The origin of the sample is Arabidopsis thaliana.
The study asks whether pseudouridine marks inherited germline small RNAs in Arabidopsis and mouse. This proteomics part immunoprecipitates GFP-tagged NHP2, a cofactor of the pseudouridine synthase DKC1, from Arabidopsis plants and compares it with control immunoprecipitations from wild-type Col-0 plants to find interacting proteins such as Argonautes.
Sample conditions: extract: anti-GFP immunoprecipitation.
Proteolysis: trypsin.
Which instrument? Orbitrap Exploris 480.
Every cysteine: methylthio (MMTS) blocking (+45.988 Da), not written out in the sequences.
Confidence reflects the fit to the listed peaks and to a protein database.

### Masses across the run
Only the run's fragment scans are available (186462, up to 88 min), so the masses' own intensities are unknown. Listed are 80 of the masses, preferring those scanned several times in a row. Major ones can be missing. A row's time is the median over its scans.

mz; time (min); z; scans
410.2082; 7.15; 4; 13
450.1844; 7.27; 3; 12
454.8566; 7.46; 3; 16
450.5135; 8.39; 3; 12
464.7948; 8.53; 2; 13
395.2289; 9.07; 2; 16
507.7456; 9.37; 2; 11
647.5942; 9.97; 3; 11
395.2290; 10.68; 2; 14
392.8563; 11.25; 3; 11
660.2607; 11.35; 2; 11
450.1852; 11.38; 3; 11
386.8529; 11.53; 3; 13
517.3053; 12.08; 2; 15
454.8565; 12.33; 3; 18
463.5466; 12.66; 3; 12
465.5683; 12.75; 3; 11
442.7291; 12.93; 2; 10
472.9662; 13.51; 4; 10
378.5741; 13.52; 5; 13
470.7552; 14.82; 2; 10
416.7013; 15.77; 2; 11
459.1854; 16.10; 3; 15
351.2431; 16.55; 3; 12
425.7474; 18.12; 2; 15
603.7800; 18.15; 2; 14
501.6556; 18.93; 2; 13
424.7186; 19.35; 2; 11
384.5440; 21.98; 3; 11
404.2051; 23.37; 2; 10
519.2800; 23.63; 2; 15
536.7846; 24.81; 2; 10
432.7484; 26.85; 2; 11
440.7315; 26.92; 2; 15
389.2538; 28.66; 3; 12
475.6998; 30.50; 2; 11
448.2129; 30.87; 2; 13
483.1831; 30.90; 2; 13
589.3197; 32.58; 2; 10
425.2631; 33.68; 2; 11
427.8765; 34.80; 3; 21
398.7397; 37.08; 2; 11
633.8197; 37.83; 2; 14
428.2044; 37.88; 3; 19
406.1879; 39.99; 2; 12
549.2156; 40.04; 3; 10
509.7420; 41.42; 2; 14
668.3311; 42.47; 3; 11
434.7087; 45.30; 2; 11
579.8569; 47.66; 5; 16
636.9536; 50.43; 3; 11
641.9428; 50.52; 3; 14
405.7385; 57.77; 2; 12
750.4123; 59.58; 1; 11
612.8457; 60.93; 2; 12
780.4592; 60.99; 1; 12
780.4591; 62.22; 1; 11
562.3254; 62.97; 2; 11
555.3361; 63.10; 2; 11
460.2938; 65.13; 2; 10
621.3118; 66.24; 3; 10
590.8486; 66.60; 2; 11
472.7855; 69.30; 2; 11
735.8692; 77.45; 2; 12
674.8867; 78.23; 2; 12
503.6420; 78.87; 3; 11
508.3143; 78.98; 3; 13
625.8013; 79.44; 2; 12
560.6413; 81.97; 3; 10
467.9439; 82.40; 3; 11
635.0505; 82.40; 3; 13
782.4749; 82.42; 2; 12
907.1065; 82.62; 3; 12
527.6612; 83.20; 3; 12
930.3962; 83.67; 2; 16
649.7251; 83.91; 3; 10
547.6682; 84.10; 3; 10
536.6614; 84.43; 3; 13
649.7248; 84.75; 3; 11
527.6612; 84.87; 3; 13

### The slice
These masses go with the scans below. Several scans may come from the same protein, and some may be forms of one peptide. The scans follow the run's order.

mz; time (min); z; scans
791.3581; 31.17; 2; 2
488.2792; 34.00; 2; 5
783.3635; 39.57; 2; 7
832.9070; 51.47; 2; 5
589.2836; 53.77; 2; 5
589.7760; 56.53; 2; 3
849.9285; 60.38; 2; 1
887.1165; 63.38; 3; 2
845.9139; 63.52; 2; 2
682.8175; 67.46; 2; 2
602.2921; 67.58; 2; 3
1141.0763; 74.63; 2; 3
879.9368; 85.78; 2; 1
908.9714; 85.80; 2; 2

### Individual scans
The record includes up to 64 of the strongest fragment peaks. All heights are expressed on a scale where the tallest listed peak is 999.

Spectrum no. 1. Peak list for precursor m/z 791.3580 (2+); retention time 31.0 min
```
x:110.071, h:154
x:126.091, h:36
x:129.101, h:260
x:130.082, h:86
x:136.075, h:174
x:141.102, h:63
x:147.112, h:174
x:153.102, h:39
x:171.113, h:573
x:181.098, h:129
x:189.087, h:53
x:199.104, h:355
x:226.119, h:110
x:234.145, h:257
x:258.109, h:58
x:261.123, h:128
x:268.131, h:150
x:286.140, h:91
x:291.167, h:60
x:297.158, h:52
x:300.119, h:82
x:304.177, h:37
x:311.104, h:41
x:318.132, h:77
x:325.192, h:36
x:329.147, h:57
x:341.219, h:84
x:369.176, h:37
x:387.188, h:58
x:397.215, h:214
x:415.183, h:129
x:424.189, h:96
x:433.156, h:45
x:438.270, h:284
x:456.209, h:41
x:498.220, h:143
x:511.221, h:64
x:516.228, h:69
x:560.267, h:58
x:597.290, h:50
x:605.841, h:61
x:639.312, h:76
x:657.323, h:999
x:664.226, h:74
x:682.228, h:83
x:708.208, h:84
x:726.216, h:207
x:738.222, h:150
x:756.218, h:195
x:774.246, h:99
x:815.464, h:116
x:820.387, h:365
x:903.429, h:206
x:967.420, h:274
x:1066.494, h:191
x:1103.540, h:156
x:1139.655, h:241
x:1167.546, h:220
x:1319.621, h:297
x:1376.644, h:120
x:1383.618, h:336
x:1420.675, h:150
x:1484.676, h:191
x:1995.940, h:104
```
First choice: PTSETVM(ox)YPYYSK
P(correct): 99%
Protein: Proline--tRNA ligase, cytoplasmic (At3g62120, Q9M1R2)
Fragment assignments: {"129.101": "y1-18", "136.075": "imm Y", "147.112": "y1", "171.113": "a2", "181.098": "b2-18", "189.087": "internal-TS", "199.104": "b2", "234.145": "y2", "261.123": "internal-YP", "268.131": "b3-18", "286.140": "b3", "300.119": "internal-TSE-18", "311.104": "internal-M(ox)Y", "318.132": "internal-TSE", "387.188": "a4", "397.215": "y3", "415.183": "b4", "424.189": "internal-YPY", "498.220": "b5-18", "511.221": "internal-TVM(ox)Y", "516.228": "b5", "560.267": "y4", "597.290": "b6-18", "639.312": "y5-18", "657.323": "y5", "820.387": "y6", "903.429": "y7-64", "967.420": "y7", "1066.494": "y8", "1103.540": "y9-64", "1167.546": "y9", "1319.621": "y11-64", "1383.618": "y11", "1484.676": "y12"}

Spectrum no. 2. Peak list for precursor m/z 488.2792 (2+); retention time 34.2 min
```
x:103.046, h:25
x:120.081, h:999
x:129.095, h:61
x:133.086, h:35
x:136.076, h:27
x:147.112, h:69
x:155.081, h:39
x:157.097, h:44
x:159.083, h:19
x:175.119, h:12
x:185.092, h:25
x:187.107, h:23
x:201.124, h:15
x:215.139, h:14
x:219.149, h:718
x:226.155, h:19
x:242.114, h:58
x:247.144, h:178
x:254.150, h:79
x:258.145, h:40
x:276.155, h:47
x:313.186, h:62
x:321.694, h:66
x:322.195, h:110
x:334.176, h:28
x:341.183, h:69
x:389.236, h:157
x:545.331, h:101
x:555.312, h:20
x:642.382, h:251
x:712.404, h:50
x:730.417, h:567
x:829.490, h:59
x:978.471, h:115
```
First choice: FVSPGVLEK
P(correct): 99%
Protein: Proline--tRNA ligase, cytoplasmic (At3g62120, Q9M1R2)
Fragment assignments: {"120.081": "imm F", "147.112": "y1", "155.081": "internal-PG", "157.097": "internal-GV", "185.092": "internal-SP", "187.107": "internal-VS", "219.149": "a2", "242.114": "internal-SPG", "247.144": "b2", "254.150": "internal-PGV", "258.145": "y2-18", "276.155": "y2", "321.694": "y6^2", "334.176": "b3", "341.183": "internal-VSPG", "389.236": "y3", "545.331": "y5", "642.382": "y6"}

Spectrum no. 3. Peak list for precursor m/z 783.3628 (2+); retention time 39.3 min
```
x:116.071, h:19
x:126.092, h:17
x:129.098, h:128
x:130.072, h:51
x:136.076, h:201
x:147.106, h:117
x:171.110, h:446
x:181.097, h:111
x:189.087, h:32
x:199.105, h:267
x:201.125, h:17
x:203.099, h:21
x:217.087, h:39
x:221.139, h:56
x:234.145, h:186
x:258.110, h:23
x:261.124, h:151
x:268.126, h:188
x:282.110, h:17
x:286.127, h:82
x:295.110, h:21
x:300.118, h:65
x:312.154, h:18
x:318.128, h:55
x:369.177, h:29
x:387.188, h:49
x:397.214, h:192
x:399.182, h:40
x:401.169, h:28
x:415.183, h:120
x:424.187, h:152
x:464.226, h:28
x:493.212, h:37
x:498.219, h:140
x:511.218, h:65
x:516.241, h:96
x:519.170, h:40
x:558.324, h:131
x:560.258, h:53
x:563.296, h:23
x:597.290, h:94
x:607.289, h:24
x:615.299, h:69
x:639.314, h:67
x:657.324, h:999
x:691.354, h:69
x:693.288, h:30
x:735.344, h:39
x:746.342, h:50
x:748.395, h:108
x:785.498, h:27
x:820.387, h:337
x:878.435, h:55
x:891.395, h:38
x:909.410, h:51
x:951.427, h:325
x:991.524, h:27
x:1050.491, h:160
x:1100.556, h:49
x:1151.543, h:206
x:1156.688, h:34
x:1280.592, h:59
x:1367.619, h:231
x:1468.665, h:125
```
Against scan 1, this peptide measures about 15.99 Da lighter. The peaks in common include that scan's b2, b4, y2, y5 and y6. Moved by the same mass: scan 1's y7 to 951.427, y8 to 1050.491, y9 to 1151.543, y11 to 1367.619, y12 to 1468.665.
First choice: PTSETVMYPYYSK
P(correct): 99%
Protein: Proline--tRNA ligase, cytoplasmic (At3g62120, Q9M1R2)
Fragment assignments: {"136.076": "imm Y", "181.097": "b2-18", "189.087": "internal-TS", "199.105": "b2", "201.125": "internal-TV", "234.145": "y2", "261.124": "internal-YP", "268.126": "b3-18", "295.110": "internal-MY", "300.118": "internal-TSE-18", "318.128": "internal-TSE", "387.188": "a4", "415.183": "b4", "424.187": "internal-YPY", "498.219": "b5-18", "511.218": "internal-PYYS", "597.290": "b6-18", "615.299": "b6", "639.314": "y5-18", "657.324": "y5", "746.342": "b7", "820.387": "y6", "891.395": "b8-18", "909.410": "b8", "951.427": "y7", "1050.491": "y8", "1151.543": "y9", "1280.592": "y10", "1367.619": "y11", "1468.665": "y12"}

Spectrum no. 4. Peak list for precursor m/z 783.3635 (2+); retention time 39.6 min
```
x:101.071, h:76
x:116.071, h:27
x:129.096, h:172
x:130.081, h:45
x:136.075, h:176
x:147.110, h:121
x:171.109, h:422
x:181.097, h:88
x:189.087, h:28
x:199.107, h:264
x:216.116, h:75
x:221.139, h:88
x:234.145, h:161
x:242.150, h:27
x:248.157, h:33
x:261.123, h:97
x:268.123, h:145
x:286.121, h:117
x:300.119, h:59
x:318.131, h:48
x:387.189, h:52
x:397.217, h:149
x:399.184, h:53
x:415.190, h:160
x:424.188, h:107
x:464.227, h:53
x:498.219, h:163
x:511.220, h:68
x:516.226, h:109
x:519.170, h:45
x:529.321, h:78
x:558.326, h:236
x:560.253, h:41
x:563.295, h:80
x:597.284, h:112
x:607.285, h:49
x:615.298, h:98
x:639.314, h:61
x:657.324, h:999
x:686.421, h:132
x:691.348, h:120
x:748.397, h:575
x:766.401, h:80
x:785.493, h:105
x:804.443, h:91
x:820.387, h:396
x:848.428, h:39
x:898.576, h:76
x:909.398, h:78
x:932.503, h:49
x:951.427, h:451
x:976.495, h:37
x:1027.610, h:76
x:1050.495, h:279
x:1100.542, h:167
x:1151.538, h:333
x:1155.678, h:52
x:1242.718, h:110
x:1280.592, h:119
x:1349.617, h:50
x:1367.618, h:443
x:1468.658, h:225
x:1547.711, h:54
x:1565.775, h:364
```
The same precursor as scan 3 and at about the same time. The peaks in common include that scan's y5, y6, y7, y8, y9, y10, y11 and y12.
First choice: PTSETVMYPYYSK
P(correct): 99%
Protein: Proline--tRNA ligase, cytoplasmic (At3g62120, Q9M1R2)
Fragment assignments: {"136.075": "imm Y", "181.097": "b2-18", "189.087": "internal-TS", "199.107": "b2", "234.145": "y2", "261.123": "internal-YP", "300.119": "internal-TSE-18", "318.131": "internal-TSE", "424.188": "internal-YPY", "498.219": "b5-18", "511.220": "internal-PYYS", "516.226": "b5", "597.284": "b6-18", "615.298": "b6", "639.314": "y5-18", "657.324": "y5", "820.387": "y6", "909.398": "b8", "951.427": "y7", "1050.495": "y8", "1151.538": "y9", "1280.592": "y10", "1349.617": "y11-18", "1367.618": "y11", "1468.658": "y12"}

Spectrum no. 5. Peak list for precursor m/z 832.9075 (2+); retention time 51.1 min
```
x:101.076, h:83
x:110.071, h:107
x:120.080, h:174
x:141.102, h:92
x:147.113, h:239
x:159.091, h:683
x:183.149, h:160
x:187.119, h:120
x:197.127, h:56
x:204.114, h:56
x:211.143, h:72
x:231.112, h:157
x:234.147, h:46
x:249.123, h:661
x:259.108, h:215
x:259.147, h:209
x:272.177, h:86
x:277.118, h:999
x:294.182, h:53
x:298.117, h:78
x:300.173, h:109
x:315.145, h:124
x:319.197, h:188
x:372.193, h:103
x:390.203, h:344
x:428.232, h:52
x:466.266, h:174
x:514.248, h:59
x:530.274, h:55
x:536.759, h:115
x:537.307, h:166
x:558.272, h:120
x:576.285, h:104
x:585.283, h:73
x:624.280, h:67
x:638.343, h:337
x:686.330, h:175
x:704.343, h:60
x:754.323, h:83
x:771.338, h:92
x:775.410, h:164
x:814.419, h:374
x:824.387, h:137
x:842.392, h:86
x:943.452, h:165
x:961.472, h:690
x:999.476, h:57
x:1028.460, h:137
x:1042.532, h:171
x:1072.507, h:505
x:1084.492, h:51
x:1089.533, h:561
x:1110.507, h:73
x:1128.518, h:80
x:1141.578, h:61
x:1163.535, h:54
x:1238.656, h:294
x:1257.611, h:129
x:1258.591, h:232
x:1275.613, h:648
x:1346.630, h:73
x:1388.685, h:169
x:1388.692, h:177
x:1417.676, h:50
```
First choice: EFLWQEGHTAFATK
P(correct): 99%
Protein: Proline--tRNA ligase, cytoplasmic (At3g62120, Q9M1R2)
Fragment assignments: {"110.071": "imm H", "120.080": "imm F", "147.113": "y1", "159.091": "imm W", "249.123": "a2", "259.108": "b2-18", "272.177": "internal-LW-28", "277.118": "b2", "300.173": "internal-LW", "315.145": "internal-WQ", "319.197": "y3", "372.193": "b3-18", "390.203": "b3", "428.232": "internal-LWQ", "466.266": "y4", "536.759": "y10-17^2", "537.307": "y5", "558.272": "b4-18", "576.285": "b4", "638.343": "y6", "686.330": "b5-18", "704.343": "b5", "775.410": "y7", "814.419": "y8-18", "824.387": "p-17^2", "943.452": "y9-18", "961.472": "y9", "1072.507": "y10-17", "1089.533": "y10", "1110.507": "b9-18", "1128.518": "b9", "1257.611": "y11-18", "1258.591": "y11-17", "1275.613": "y11", "1346.630": "b11", "1388.692": "y12", "1417.676": "b12"}

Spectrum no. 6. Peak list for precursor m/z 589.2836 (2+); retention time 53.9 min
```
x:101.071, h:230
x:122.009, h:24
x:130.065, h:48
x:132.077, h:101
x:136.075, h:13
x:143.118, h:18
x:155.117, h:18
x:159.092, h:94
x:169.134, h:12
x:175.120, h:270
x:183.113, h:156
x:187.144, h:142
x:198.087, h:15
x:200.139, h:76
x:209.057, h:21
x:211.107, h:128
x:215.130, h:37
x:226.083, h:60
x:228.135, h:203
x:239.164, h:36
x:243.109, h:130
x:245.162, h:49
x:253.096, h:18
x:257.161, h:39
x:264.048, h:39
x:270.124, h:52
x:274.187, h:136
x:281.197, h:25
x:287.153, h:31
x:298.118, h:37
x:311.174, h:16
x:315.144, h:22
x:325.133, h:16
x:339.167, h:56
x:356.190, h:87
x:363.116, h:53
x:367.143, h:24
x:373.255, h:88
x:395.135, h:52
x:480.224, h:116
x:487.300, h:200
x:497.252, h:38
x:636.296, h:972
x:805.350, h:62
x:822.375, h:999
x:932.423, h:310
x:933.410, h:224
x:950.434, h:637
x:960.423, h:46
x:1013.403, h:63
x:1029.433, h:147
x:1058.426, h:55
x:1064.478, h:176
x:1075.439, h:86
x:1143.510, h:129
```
First choice: LNQWCNVVR
P(correct): 99%
Protein: Proline--tRNA ligase, cytoplasmic (At3g62120, Q9M1R2)
Fragment assignments: {"101.071": "imm Q", "159.092": "imm W", "175.120": "y1", "200.139": "a2", "211.107": "b2-17", "228.135": "b2", "243.109": "internal-NQ", "257.161": "y2-17", "264.048": "internal-CN", "274.187": "y2", "287.153": "internal-QW-28", "315.144": "internal-QW", "339.167": "b3-17", "356.190": "b3", "363.116": "internal-CNV", "373.255": "y3", "487.300": "y4", "636.296": "y5", "805.350": "y6-17", "822.375": "y6", "933.410": "y7-17", "950.434": "y7", "1064.478": "y8"}

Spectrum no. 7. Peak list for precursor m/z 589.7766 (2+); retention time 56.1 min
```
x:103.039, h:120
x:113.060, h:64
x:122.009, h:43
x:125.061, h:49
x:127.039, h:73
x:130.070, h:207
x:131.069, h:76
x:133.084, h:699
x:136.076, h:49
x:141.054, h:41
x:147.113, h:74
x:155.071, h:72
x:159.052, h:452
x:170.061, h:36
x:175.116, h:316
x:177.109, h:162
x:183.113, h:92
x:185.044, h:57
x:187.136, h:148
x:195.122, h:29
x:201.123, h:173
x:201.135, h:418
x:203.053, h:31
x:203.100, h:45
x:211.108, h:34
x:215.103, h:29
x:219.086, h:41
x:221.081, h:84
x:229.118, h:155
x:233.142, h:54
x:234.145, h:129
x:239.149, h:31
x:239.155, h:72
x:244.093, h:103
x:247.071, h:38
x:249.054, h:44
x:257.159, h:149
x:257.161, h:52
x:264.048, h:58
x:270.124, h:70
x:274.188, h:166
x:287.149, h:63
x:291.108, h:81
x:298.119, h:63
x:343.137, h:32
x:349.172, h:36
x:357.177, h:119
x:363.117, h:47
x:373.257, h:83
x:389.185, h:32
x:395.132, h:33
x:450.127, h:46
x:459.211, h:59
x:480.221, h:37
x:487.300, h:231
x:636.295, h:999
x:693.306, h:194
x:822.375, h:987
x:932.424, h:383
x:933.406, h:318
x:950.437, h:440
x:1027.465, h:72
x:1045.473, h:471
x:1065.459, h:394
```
Compared with scan 6, the neutral mass is about 0.99 Da heavier. The peaks in common include scan 6's y1, y2, y3, y4, y5, y6 and y7. Shifted by that mass: scan 6's b2 to 229.118, b3 to 357.177, y8 to 1065.459.
First choice: LN(deam)QWCNVVR
P(correct): 99%
Protein: Proline--tRNA ligase, cytoplasmic (At3g62120, Q9M1R2)
Fragment assignments: {"175.116": "y1", "201.123": "a2", "211.108": "b2-18", "229.118": "b2", "244.093": "internal-N(deam)Q", "257.161": "y2-17", "264.048": "internal-CN", "274.188": "y2", "357.177": "b3", "363.117": "internal-CNV", "373.257": "y3", "450.127": "internal-WCN", "487.300": "y4", "636.295": "y5", "822.375": "y6", "933.406": "y7-17", "950.437": "y7", "1065.459": "y8"}

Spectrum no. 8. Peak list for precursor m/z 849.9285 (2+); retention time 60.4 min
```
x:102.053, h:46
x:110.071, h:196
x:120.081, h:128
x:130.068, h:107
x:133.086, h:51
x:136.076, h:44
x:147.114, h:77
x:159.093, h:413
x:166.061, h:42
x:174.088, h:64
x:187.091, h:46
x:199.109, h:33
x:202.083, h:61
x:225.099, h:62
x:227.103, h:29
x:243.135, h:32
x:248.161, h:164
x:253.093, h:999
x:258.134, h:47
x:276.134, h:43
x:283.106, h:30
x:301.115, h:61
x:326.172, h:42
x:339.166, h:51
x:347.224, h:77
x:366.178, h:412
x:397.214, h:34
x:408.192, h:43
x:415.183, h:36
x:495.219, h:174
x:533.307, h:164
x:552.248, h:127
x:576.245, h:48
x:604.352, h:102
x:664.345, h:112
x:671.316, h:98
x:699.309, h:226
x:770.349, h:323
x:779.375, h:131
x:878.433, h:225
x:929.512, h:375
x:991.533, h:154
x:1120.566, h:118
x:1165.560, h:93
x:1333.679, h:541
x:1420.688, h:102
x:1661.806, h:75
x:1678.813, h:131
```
First choice: DHIEGFAPEVAWVTK
P(correct): 99%
Protein: Proline--tRNA ligase, cytoplasmic (At3g62120, Q9M1R2)
Fragment assignments: {"110.071": "imm H", "120.081": "imm F", "147.114": "y1", "159.093": "imm W", "199.109": "internal-PE-28", "225.099": "a2", "227.103": "internal-PE", "243.135": "internal-IE", "248.161": "y2", "253.093": "b2", "276.134": "internal-GFA", "326.172": "internal-PEV", "347.224": "y3", "366.178": "b3", "495.219": "b4", "533.307": "y4", "552.248": "b5", "604.352": "y5", "671.316": "a6", "699.309": "b6", "770.349": "b7", "929.512": "y8", "1333.679": "y12"}

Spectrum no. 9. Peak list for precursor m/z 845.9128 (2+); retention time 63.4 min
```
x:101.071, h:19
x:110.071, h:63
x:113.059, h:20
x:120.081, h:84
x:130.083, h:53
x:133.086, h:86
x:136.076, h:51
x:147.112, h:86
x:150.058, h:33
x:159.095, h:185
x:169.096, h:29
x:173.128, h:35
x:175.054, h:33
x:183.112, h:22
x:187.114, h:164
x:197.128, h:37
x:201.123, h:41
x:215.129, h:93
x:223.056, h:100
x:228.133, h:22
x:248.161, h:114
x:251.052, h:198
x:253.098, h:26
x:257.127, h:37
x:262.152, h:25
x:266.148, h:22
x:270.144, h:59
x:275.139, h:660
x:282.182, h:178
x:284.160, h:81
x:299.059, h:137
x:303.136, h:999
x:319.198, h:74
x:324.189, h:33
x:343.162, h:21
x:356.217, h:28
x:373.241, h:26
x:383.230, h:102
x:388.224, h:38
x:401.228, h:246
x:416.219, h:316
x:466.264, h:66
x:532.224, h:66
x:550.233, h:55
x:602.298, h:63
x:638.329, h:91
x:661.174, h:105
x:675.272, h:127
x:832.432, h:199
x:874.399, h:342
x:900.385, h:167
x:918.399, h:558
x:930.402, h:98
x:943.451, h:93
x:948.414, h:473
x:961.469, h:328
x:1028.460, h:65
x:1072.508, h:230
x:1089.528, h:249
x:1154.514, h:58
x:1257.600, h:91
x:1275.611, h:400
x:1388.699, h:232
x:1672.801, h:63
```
Compared with scan 5, the neutral mass is about 26.01 Da heavier. Shared peaks include that scan's y1, y3, y4, y9, y10, y11 and y12. Moved by the same mass: scan 5's b2 to 303.136, b3 to 416.219, b4 to 602.298.
First choice: (+26)-EFLWQEGHTAFATK
P(correct): 90%
Protein: Proline--tRNA ligase, cytoplasmic (At3g62120, Q9M1R2)
Fragment assignments: {"101.071": "imm Q", "110.071": "imm H", "120.081": "imm F", "147.112": "y1", "248.161": "y2", "275.139": "a2", "303.136": "b2", "319.198": "y3", "388.224": "a3", "416.219": "b3", "466.264": "y4", "602.298": "b4", "832.432": "y8", "961.469": "y9", "1072.508": "y10-17", "1089.528": "y10", "1257.600": "y11-18", "1275.611": "y11", "1388.699": "y12"}

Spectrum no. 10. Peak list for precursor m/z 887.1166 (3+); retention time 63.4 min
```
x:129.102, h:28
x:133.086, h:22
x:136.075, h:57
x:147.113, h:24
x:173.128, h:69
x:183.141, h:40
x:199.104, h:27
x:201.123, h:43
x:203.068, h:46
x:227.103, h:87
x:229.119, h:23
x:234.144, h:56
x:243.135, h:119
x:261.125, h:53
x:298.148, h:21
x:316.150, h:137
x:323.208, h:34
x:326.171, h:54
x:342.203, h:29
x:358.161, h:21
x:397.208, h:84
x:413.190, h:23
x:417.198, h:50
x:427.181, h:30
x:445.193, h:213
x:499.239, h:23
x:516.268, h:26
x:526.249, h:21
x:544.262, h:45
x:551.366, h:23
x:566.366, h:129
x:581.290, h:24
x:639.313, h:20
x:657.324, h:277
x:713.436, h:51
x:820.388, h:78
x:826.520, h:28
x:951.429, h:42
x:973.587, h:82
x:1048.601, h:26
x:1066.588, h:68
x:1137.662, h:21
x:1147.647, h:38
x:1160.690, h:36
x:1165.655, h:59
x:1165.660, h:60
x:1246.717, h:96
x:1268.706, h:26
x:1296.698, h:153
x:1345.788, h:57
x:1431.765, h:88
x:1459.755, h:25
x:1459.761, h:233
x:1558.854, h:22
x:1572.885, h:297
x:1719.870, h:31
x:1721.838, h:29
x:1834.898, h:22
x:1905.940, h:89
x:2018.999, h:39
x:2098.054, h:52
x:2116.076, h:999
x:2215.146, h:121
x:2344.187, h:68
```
Compared with scan 4, this peptide measures about 1093.62 Da heavier. The peaks in common include that scan's y2, y5, y6 and y7.
First choice: SDLEVPIAIRPTSETVMYPYYSK
P(correct): 99%
Protein: Proline--tRNA ligase, cytoplasmic (At3g62120, Q9M1R2)
Fragment assignments: {"129.102": "y1-18", "136.075": "imm Y", "147.113": "y1", "173.128": "internal-TV-28", "201.123": "internal-TV", "203.068": "b2", "229.119": "internal-DL", "234.144": "y2", "243.135": "internal-LE", "261.125": "internal-YP", "316.150": "b3", "326.171": "internal-EVP", "342.203": "internal-LEV", "358.161": "internal-DLE", "397.208": "y3", "417.198": "a4", "427.181": "b4-18", "445.193": "b4", "516.268": "a5", "526.249": "b5-18", "544.262": "b5", "551.366": "internal-PIAIR", "639.313": "y5-18", "657.324": "y5", "820.388": "y6", "951.429": "y7", "1834.898": "y15", "1905.940": "y16", "2098.054": "y18-18", "2116.076": "y18", "2215.146": "y19", "2344.187": "y20"}

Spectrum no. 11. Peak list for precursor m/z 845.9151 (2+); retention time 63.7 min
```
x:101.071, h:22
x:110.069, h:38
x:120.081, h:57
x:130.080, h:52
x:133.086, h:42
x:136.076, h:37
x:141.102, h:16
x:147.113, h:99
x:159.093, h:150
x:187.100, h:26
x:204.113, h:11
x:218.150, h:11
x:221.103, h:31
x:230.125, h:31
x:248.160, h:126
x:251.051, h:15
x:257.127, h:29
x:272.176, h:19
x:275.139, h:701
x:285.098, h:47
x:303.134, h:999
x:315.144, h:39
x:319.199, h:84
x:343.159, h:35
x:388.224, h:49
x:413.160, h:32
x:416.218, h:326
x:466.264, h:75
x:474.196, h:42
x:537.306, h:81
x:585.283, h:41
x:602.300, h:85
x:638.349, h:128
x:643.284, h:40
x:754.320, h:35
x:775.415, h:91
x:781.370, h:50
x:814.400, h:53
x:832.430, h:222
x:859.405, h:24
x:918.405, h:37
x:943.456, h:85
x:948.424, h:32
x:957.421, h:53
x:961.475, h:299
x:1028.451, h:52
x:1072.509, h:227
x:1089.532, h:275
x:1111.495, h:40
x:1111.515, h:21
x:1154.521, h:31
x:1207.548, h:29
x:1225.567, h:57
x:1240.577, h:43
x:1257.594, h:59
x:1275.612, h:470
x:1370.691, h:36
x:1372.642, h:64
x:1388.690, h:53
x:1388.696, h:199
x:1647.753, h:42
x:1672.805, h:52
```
Same precursor as scan 9 and at about the same time. The peaks in common include scan 9's y2, y3, y4, y8, y9, y10, y11 and y12.
First choice: (+26)-EFLWQEGHTAFATK
P(correct): 90%
Protein: Proline--tRNA ligase, cytoplasmic (At3g62120, Q9M1R2)
Fragment assignments: {"101.071": "imm Q", "110.069": "imm H", "120.081": "imm F", "147.113": "y1", "159.093": "imm W", "248.160": "y2", "275.139": "a2", "303.134": "b2", "315.144": "internal-WQ", "319.199": "y3", "388.224": "a3", "416.218": "b3", "466.264": "y4", "537.306": "y5", "602.300": "b4", "638.349": "y6", "775.415": "y7", "832.430": "y8", "859.405": "b6", "943.456": "y9-18", "961.475": "y9", "1072.509": "y10-17", "1089.532": "y10", "1154.521": "b9", "1207.548": "b10-18", "1225.567": "b10", "1257.594": "y11-18", "1275.612": "y11", "1370.691": "y12-18", "1372.642": "b11", "1388.696": "y12"}

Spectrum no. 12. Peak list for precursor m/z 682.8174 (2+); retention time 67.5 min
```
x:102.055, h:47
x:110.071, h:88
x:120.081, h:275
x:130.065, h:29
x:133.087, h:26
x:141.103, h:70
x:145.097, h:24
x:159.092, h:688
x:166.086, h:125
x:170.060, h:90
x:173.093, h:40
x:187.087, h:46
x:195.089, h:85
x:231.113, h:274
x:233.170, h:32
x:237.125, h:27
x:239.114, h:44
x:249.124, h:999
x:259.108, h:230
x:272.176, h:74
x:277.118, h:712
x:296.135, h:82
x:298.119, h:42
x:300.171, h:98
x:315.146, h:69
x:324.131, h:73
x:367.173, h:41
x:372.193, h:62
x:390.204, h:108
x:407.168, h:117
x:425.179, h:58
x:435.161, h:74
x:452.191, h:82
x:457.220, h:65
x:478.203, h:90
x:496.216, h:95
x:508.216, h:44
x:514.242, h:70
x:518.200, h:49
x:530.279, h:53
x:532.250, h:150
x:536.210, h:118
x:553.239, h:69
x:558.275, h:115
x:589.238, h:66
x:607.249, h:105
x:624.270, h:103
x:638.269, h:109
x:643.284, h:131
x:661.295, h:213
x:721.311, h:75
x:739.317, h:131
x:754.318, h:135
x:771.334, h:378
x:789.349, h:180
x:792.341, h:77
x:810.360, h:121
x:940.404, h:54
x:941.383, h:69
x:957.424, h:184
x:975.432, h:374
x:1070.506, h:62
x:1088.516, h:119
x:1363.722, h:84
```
Relative to scan 5, the neutral mass is about 300.18 Da lighter. Recurring here: scan 5's b2 and b3. Shifted by that mass: scan 5's y4 to 166.086 (y1 here), y5 to 237.125 (y2 here), y9 to 661.295 (y6 here), y10 to 789.349 (y7 here), y11 to 975.432 (y8 here).
First choice: EFLWQEGHTAF
P(correct): 99%
Protein: Proline--tRNA ligase, cytoplasmic (At3g62120, Q9M1R2)
Fragment assignments: {"102.055": "a1", "110.071": "imm H", "120.081": "imm F", "145.097": "internal-TA-28", "159.092": "imm W", "166.086": "y1", "173.093": "internal-TA", "195.089": "internal-GH", "237.125": "y2", "239.114": "internal-HT", "249.124": "a2", "259.108": "b2-18", "272.176": "internal-LW-28", "277.118": "b2", "296.135": "internal-GHT", "300.171": "internal-LW", "315.146": "internal-WQ", "324.131": "internal-EGH", "367.173": "internal-GHTA", "372.193": "b3-18", "390.204": "b3", "425.179": "internal-EGHT", "452.191": "internal-QEGH", "457.220": "y4-18", "514.242": "b8^2", "532.250": "y5", "558.275": "b4-18", "643.284": "y6-18", "661.295": "y6", "771.334": "y7-18", "789.349": "y7", "957.424": "y8-18", "975.432": "y8", "1070.506": "y9-18", "1088.516": "y9"}

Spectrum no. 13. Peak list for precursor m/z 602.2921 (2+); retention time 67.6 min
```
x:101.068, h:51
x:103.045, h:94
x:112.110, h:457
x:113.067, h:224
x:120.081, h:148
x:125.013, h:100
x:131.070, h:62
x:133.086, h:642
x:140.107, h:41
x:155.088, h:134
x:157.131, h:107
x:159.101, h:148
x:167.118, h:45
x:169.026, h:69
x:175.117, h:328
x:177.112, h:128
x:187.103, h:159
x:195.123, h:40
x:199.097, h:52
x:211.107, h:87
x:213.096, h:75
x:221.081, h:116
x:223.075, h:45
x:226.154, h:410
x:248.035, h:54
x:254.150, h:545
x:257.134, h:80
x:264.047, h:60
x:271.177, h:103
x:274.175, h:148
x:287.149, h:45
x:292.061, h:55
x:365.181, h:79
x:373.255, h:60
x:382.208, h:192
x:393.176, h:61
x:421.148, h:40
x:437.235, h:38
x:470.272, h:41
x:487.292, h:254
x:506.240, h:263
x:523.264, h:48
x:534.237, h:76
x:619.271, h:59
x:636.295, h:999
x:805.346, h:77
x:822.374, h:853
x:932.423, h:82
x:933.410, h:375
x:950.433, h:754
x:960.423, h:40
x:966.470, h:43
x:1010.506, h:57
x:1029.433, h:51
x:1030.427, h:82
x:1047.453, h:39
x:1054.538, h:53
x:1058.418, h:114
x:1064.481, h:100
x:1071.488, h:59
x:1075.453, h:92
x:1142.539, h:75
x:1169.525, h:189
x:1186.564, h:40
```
Compared with scan 6, this peptide measures about 26.02 Da heavier. Recurring here: that scan's y1, y3, y5, y6, y7 and y8. Moved by the same mass: scan 6's b2 to 254.150, b3 to 382.208.
First choice: (+26)-LNQWCNVVR
P(correct): 80%
Protein: Proline--tRNA ligase, cytoplasmic (At3g62120, Q9M1R2), if the peptide is right
Fragment assignments: {"140.107": "b1", "175.117": "y1", "226.154": "a2", "254.150": "b2", "264.047": "internal-CN", "365.181": "b3-17", "373.255": "y3", "382.208": "b3", "470.272": "y4-17", "619.271": "y5-17", "636.295": "y5", "805.346": "y6-17", "822.374": "y6", "933.410": "y7-17", "950.433": "y7", "1047.453": "y8-17", "1064.481": "y8"}

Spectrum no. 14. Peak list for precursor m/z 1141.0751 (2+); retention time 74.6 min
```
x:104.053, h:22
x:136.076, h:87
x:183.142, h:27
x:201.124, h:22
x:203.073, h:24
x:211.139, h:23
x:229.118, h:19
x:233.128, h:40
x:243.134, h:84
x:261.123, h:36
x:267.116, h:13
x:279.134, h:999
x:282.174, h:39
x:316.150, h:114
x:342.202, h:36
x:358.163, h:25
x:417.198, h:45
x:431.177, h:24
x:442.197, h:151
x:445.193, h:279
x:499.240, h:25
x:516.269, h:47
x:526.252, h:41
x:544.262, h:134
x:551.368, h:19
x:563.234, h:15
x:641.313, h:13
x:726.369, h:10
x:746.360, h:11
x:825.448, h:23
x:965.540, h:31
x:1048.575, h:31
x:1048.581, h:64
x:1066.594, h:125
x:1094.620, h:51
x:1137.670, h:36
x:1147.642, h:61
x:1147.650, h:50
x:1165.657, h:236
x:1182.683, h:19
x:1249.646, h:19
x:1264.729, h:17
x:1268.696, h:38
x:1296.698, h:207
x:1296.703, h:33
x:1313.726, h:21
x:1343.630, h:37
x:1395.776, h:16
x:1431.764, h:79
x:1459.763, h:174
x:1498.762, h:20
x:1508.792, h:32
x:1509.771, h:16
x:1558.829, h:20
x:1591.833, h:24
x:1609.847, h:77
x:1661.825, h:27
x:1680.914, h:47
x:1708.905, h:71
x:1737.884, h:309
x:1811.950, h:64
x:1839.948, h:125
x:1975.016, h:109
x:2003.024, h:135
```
Relative to scan 10, this peptide measures about 378.19 Da lighter. The peaks in common include scan 10's b3, b4 and b5. Shifted by that mass: that scan's y5 to 279.134 (y2 here), y6 to 442.197 (y3 here), y18 to 1737.884 (y15 here).
First choice: SDLEVPIAIRPTSETVMYPY
P(correct): 99%
Protein: Proline--tRNA ligase, cytoplasmic (At3g62120, Q9M1R2)
Fragment assignments: {"104.053": "imm M", "136.076": "imm Y", "201.124": "internal-TV", "229.118": "internal-DL", "243.134": "internal-LE", "261.123": "y2-18", "279.134": "y2", "316.150": "b3", "342.202": "internal-LEV", "358.163": "internal-DLE", "417.198": "a4", "442.197": "y3", "445.193": "b4", "516.269": "a5", "526.252": "b5-18", "544.262": "b5", "551.368": "internal-PIAIR", "641.313": "b6", "1094.620": "b10", "1343.630": "y11", "1508.792": "b14", "1591.833": "b15-18", "1609.847": "b15", "1680.914": "a16", "1708.905": "b16", "1737.884": "y15", "1811.950": "a17", "1839.948": "b17", "1975.016": "a18", "2003.024": "b18"}

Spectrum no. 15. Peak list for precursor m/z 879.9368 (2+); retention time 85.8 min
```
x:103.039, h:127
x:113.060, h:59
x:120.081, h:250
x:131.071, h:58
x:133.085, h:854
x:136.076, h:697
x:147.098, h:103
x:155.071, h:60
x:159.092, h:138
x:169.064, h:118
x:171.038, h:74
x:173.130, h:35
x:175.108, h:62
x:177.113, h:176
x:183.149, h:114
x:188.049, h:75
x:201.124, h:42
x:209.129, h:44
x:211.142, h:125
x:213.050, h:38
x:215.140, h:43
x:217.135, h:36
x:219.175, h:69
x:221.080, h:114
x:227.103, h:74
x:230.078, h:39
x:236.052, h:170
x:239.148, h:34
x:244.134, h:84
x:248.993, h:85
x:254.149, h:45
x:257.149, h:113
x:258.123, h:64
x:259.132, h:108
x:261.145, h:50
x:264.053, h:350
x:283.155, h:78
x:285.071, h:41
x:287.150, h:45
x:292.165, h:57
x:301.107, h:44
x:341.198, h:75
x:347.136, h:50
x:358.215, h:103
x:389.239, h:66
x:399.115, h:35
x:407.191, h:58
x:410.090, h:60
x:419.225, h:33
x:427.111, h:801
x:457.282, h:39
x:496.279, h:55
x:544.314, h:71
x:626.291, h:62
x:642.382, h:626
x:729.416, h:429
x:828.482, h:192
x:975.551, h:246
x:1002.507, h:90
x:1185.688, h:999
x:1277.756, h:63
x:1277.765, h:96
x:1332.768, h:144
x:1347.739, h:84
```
First choice: NCYFPLFVSPGVLEK
P(correct): 99%
Protein: Proline--tRNA ligase, cytoplasmic (At3g62120, Q9M1R2)
Fragment assignments: {"120.081": "imm F", "136.076": "imm Y", "183.149": "internal-PL-28", "211.142": "internal-PL", "236.052": "a2", "254.149": "internal-PGV", "259.132": "y2-17", "358.215": "internal-FPL", "389.239": "y3", "399.115": "a3", "427.111": "b3", "457.282": "internal-PLFV", "496.279": "internal-PGVLE", "544.314": "internal-PLFVS", "642.382": "y6", "729.416": "y7", "828.482": "y8", "975.551": "y9", "1185.688": "y11", "1332.768": "y12"}

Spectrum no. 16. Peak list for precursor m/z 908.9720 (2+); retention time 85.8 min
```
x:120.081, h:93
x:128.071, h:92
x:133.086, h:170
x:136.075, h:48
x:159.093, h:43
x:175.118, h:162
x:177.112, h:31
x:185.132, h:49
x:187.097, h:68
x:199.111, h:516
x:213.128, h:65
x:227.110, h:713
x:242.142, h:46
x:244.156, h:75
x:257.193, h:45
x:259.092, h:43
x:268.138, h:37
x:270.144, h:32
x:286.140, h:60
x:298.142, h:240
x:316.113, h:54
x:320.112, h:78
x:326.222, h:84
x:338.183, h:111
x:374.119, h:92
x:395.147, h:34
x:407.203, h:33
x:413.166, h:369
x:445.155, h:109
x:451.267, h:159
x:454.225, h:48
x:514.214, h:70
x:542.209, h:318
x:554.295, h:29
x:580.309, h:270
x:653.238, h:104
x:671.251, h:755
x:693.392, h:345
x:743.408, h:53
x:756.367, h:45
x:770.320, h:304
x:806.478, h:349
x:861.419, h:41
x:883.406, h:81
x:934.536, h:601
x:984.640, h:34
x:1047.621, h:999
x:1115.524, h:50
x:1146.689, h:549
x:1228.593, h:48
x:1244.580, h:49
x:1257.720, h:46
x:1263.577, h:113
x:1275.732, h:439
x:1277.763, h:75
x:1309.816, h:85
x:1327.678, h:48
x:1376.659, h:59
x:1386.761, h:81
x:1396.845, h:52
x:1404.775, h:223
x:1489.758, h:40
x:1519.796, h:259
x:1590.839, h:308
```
First choice: (+26)-AEADEEVLQILELYR
P(correct): 90%
Protein: Proline--tRNA ligase, cytoplasmic (At3g62120, Q9M1R2)
Fragment assignments: {"136.075": "imm Y", "175.118": "y1", "259.092": "internal-EE", "270.144": "a3", "298.142": "b3", "316.113": "internal-EAD", "338.183": "y2", "374.119": "internal-DEE", "413.166": "b4", "445.155": "internal-EADE", "451.267": "y3", "514.214": "a5", "542.209": "b5", "580.309": "y4", "653.238": "b6-18", "671.251": "b6", "693.392": "y5", "770.320": "b7", "806.478": "y6", "883.406": "b8", "934.536": "y7", "1047.621": "y8", "1146.689": "y9", "1257.720": "y10-18", "1275.732": "y10", "1386.761": "y11-18", "1404.775": "y11", "1519.796": "y12", "1590.839": "y13"}

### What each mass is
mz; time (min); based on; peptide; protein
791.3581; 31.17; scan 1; PTSETVM(ox)YPYYSK; At3g62120
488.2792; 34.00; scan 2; FVSPGVLEK; At3g62120
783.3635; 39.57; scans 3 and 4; PTSETVMYPYYSK; At3g62120
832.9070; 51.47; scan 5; EFLWQEGHTAFATK; At3g62120
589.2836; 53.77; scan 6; LNQWCNVVR; At3g62120
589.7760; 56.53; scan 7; LN(deam)QWCNVVR; At3g62120
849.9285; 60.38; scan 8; DHIEGFAPEVAWVTK; At3g62120
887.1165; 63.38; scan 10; SDLEVPIAIRPTSETVMYPYYSK; At3g62120
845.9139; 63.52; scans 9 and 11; (+26)-EFLWQEGHTAFATK; At3g62120
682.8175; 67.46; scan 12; EFLWQEGHTAF; At3g62120
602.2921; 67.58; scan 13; (+26)-LNQWCNVVR (uncertain); At3g62120, if the peptide is right
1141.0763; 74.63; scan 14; SDLEVPIAIRPTSETVMYPY; At3g62120
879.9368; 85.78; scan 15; NCYFPLFVSPGVLEK; At3g62120
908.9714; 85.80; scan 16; (+26)-AEADEEVLQILELYR; At3g62120

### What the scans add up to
- Scans 1, 2, 3, 4, 5, 6, 7, 8, 9, 10, 11, 12, 14, 15 and 16: 10 peptides of Proline--tRNA ligase, cytoplasmic (At3g62120, Q9M1R2). These scans cover residues 108-122, 125-139, 143-165, 177-185 and 199-227 of its 530 residues. Scan 13 may belong here too.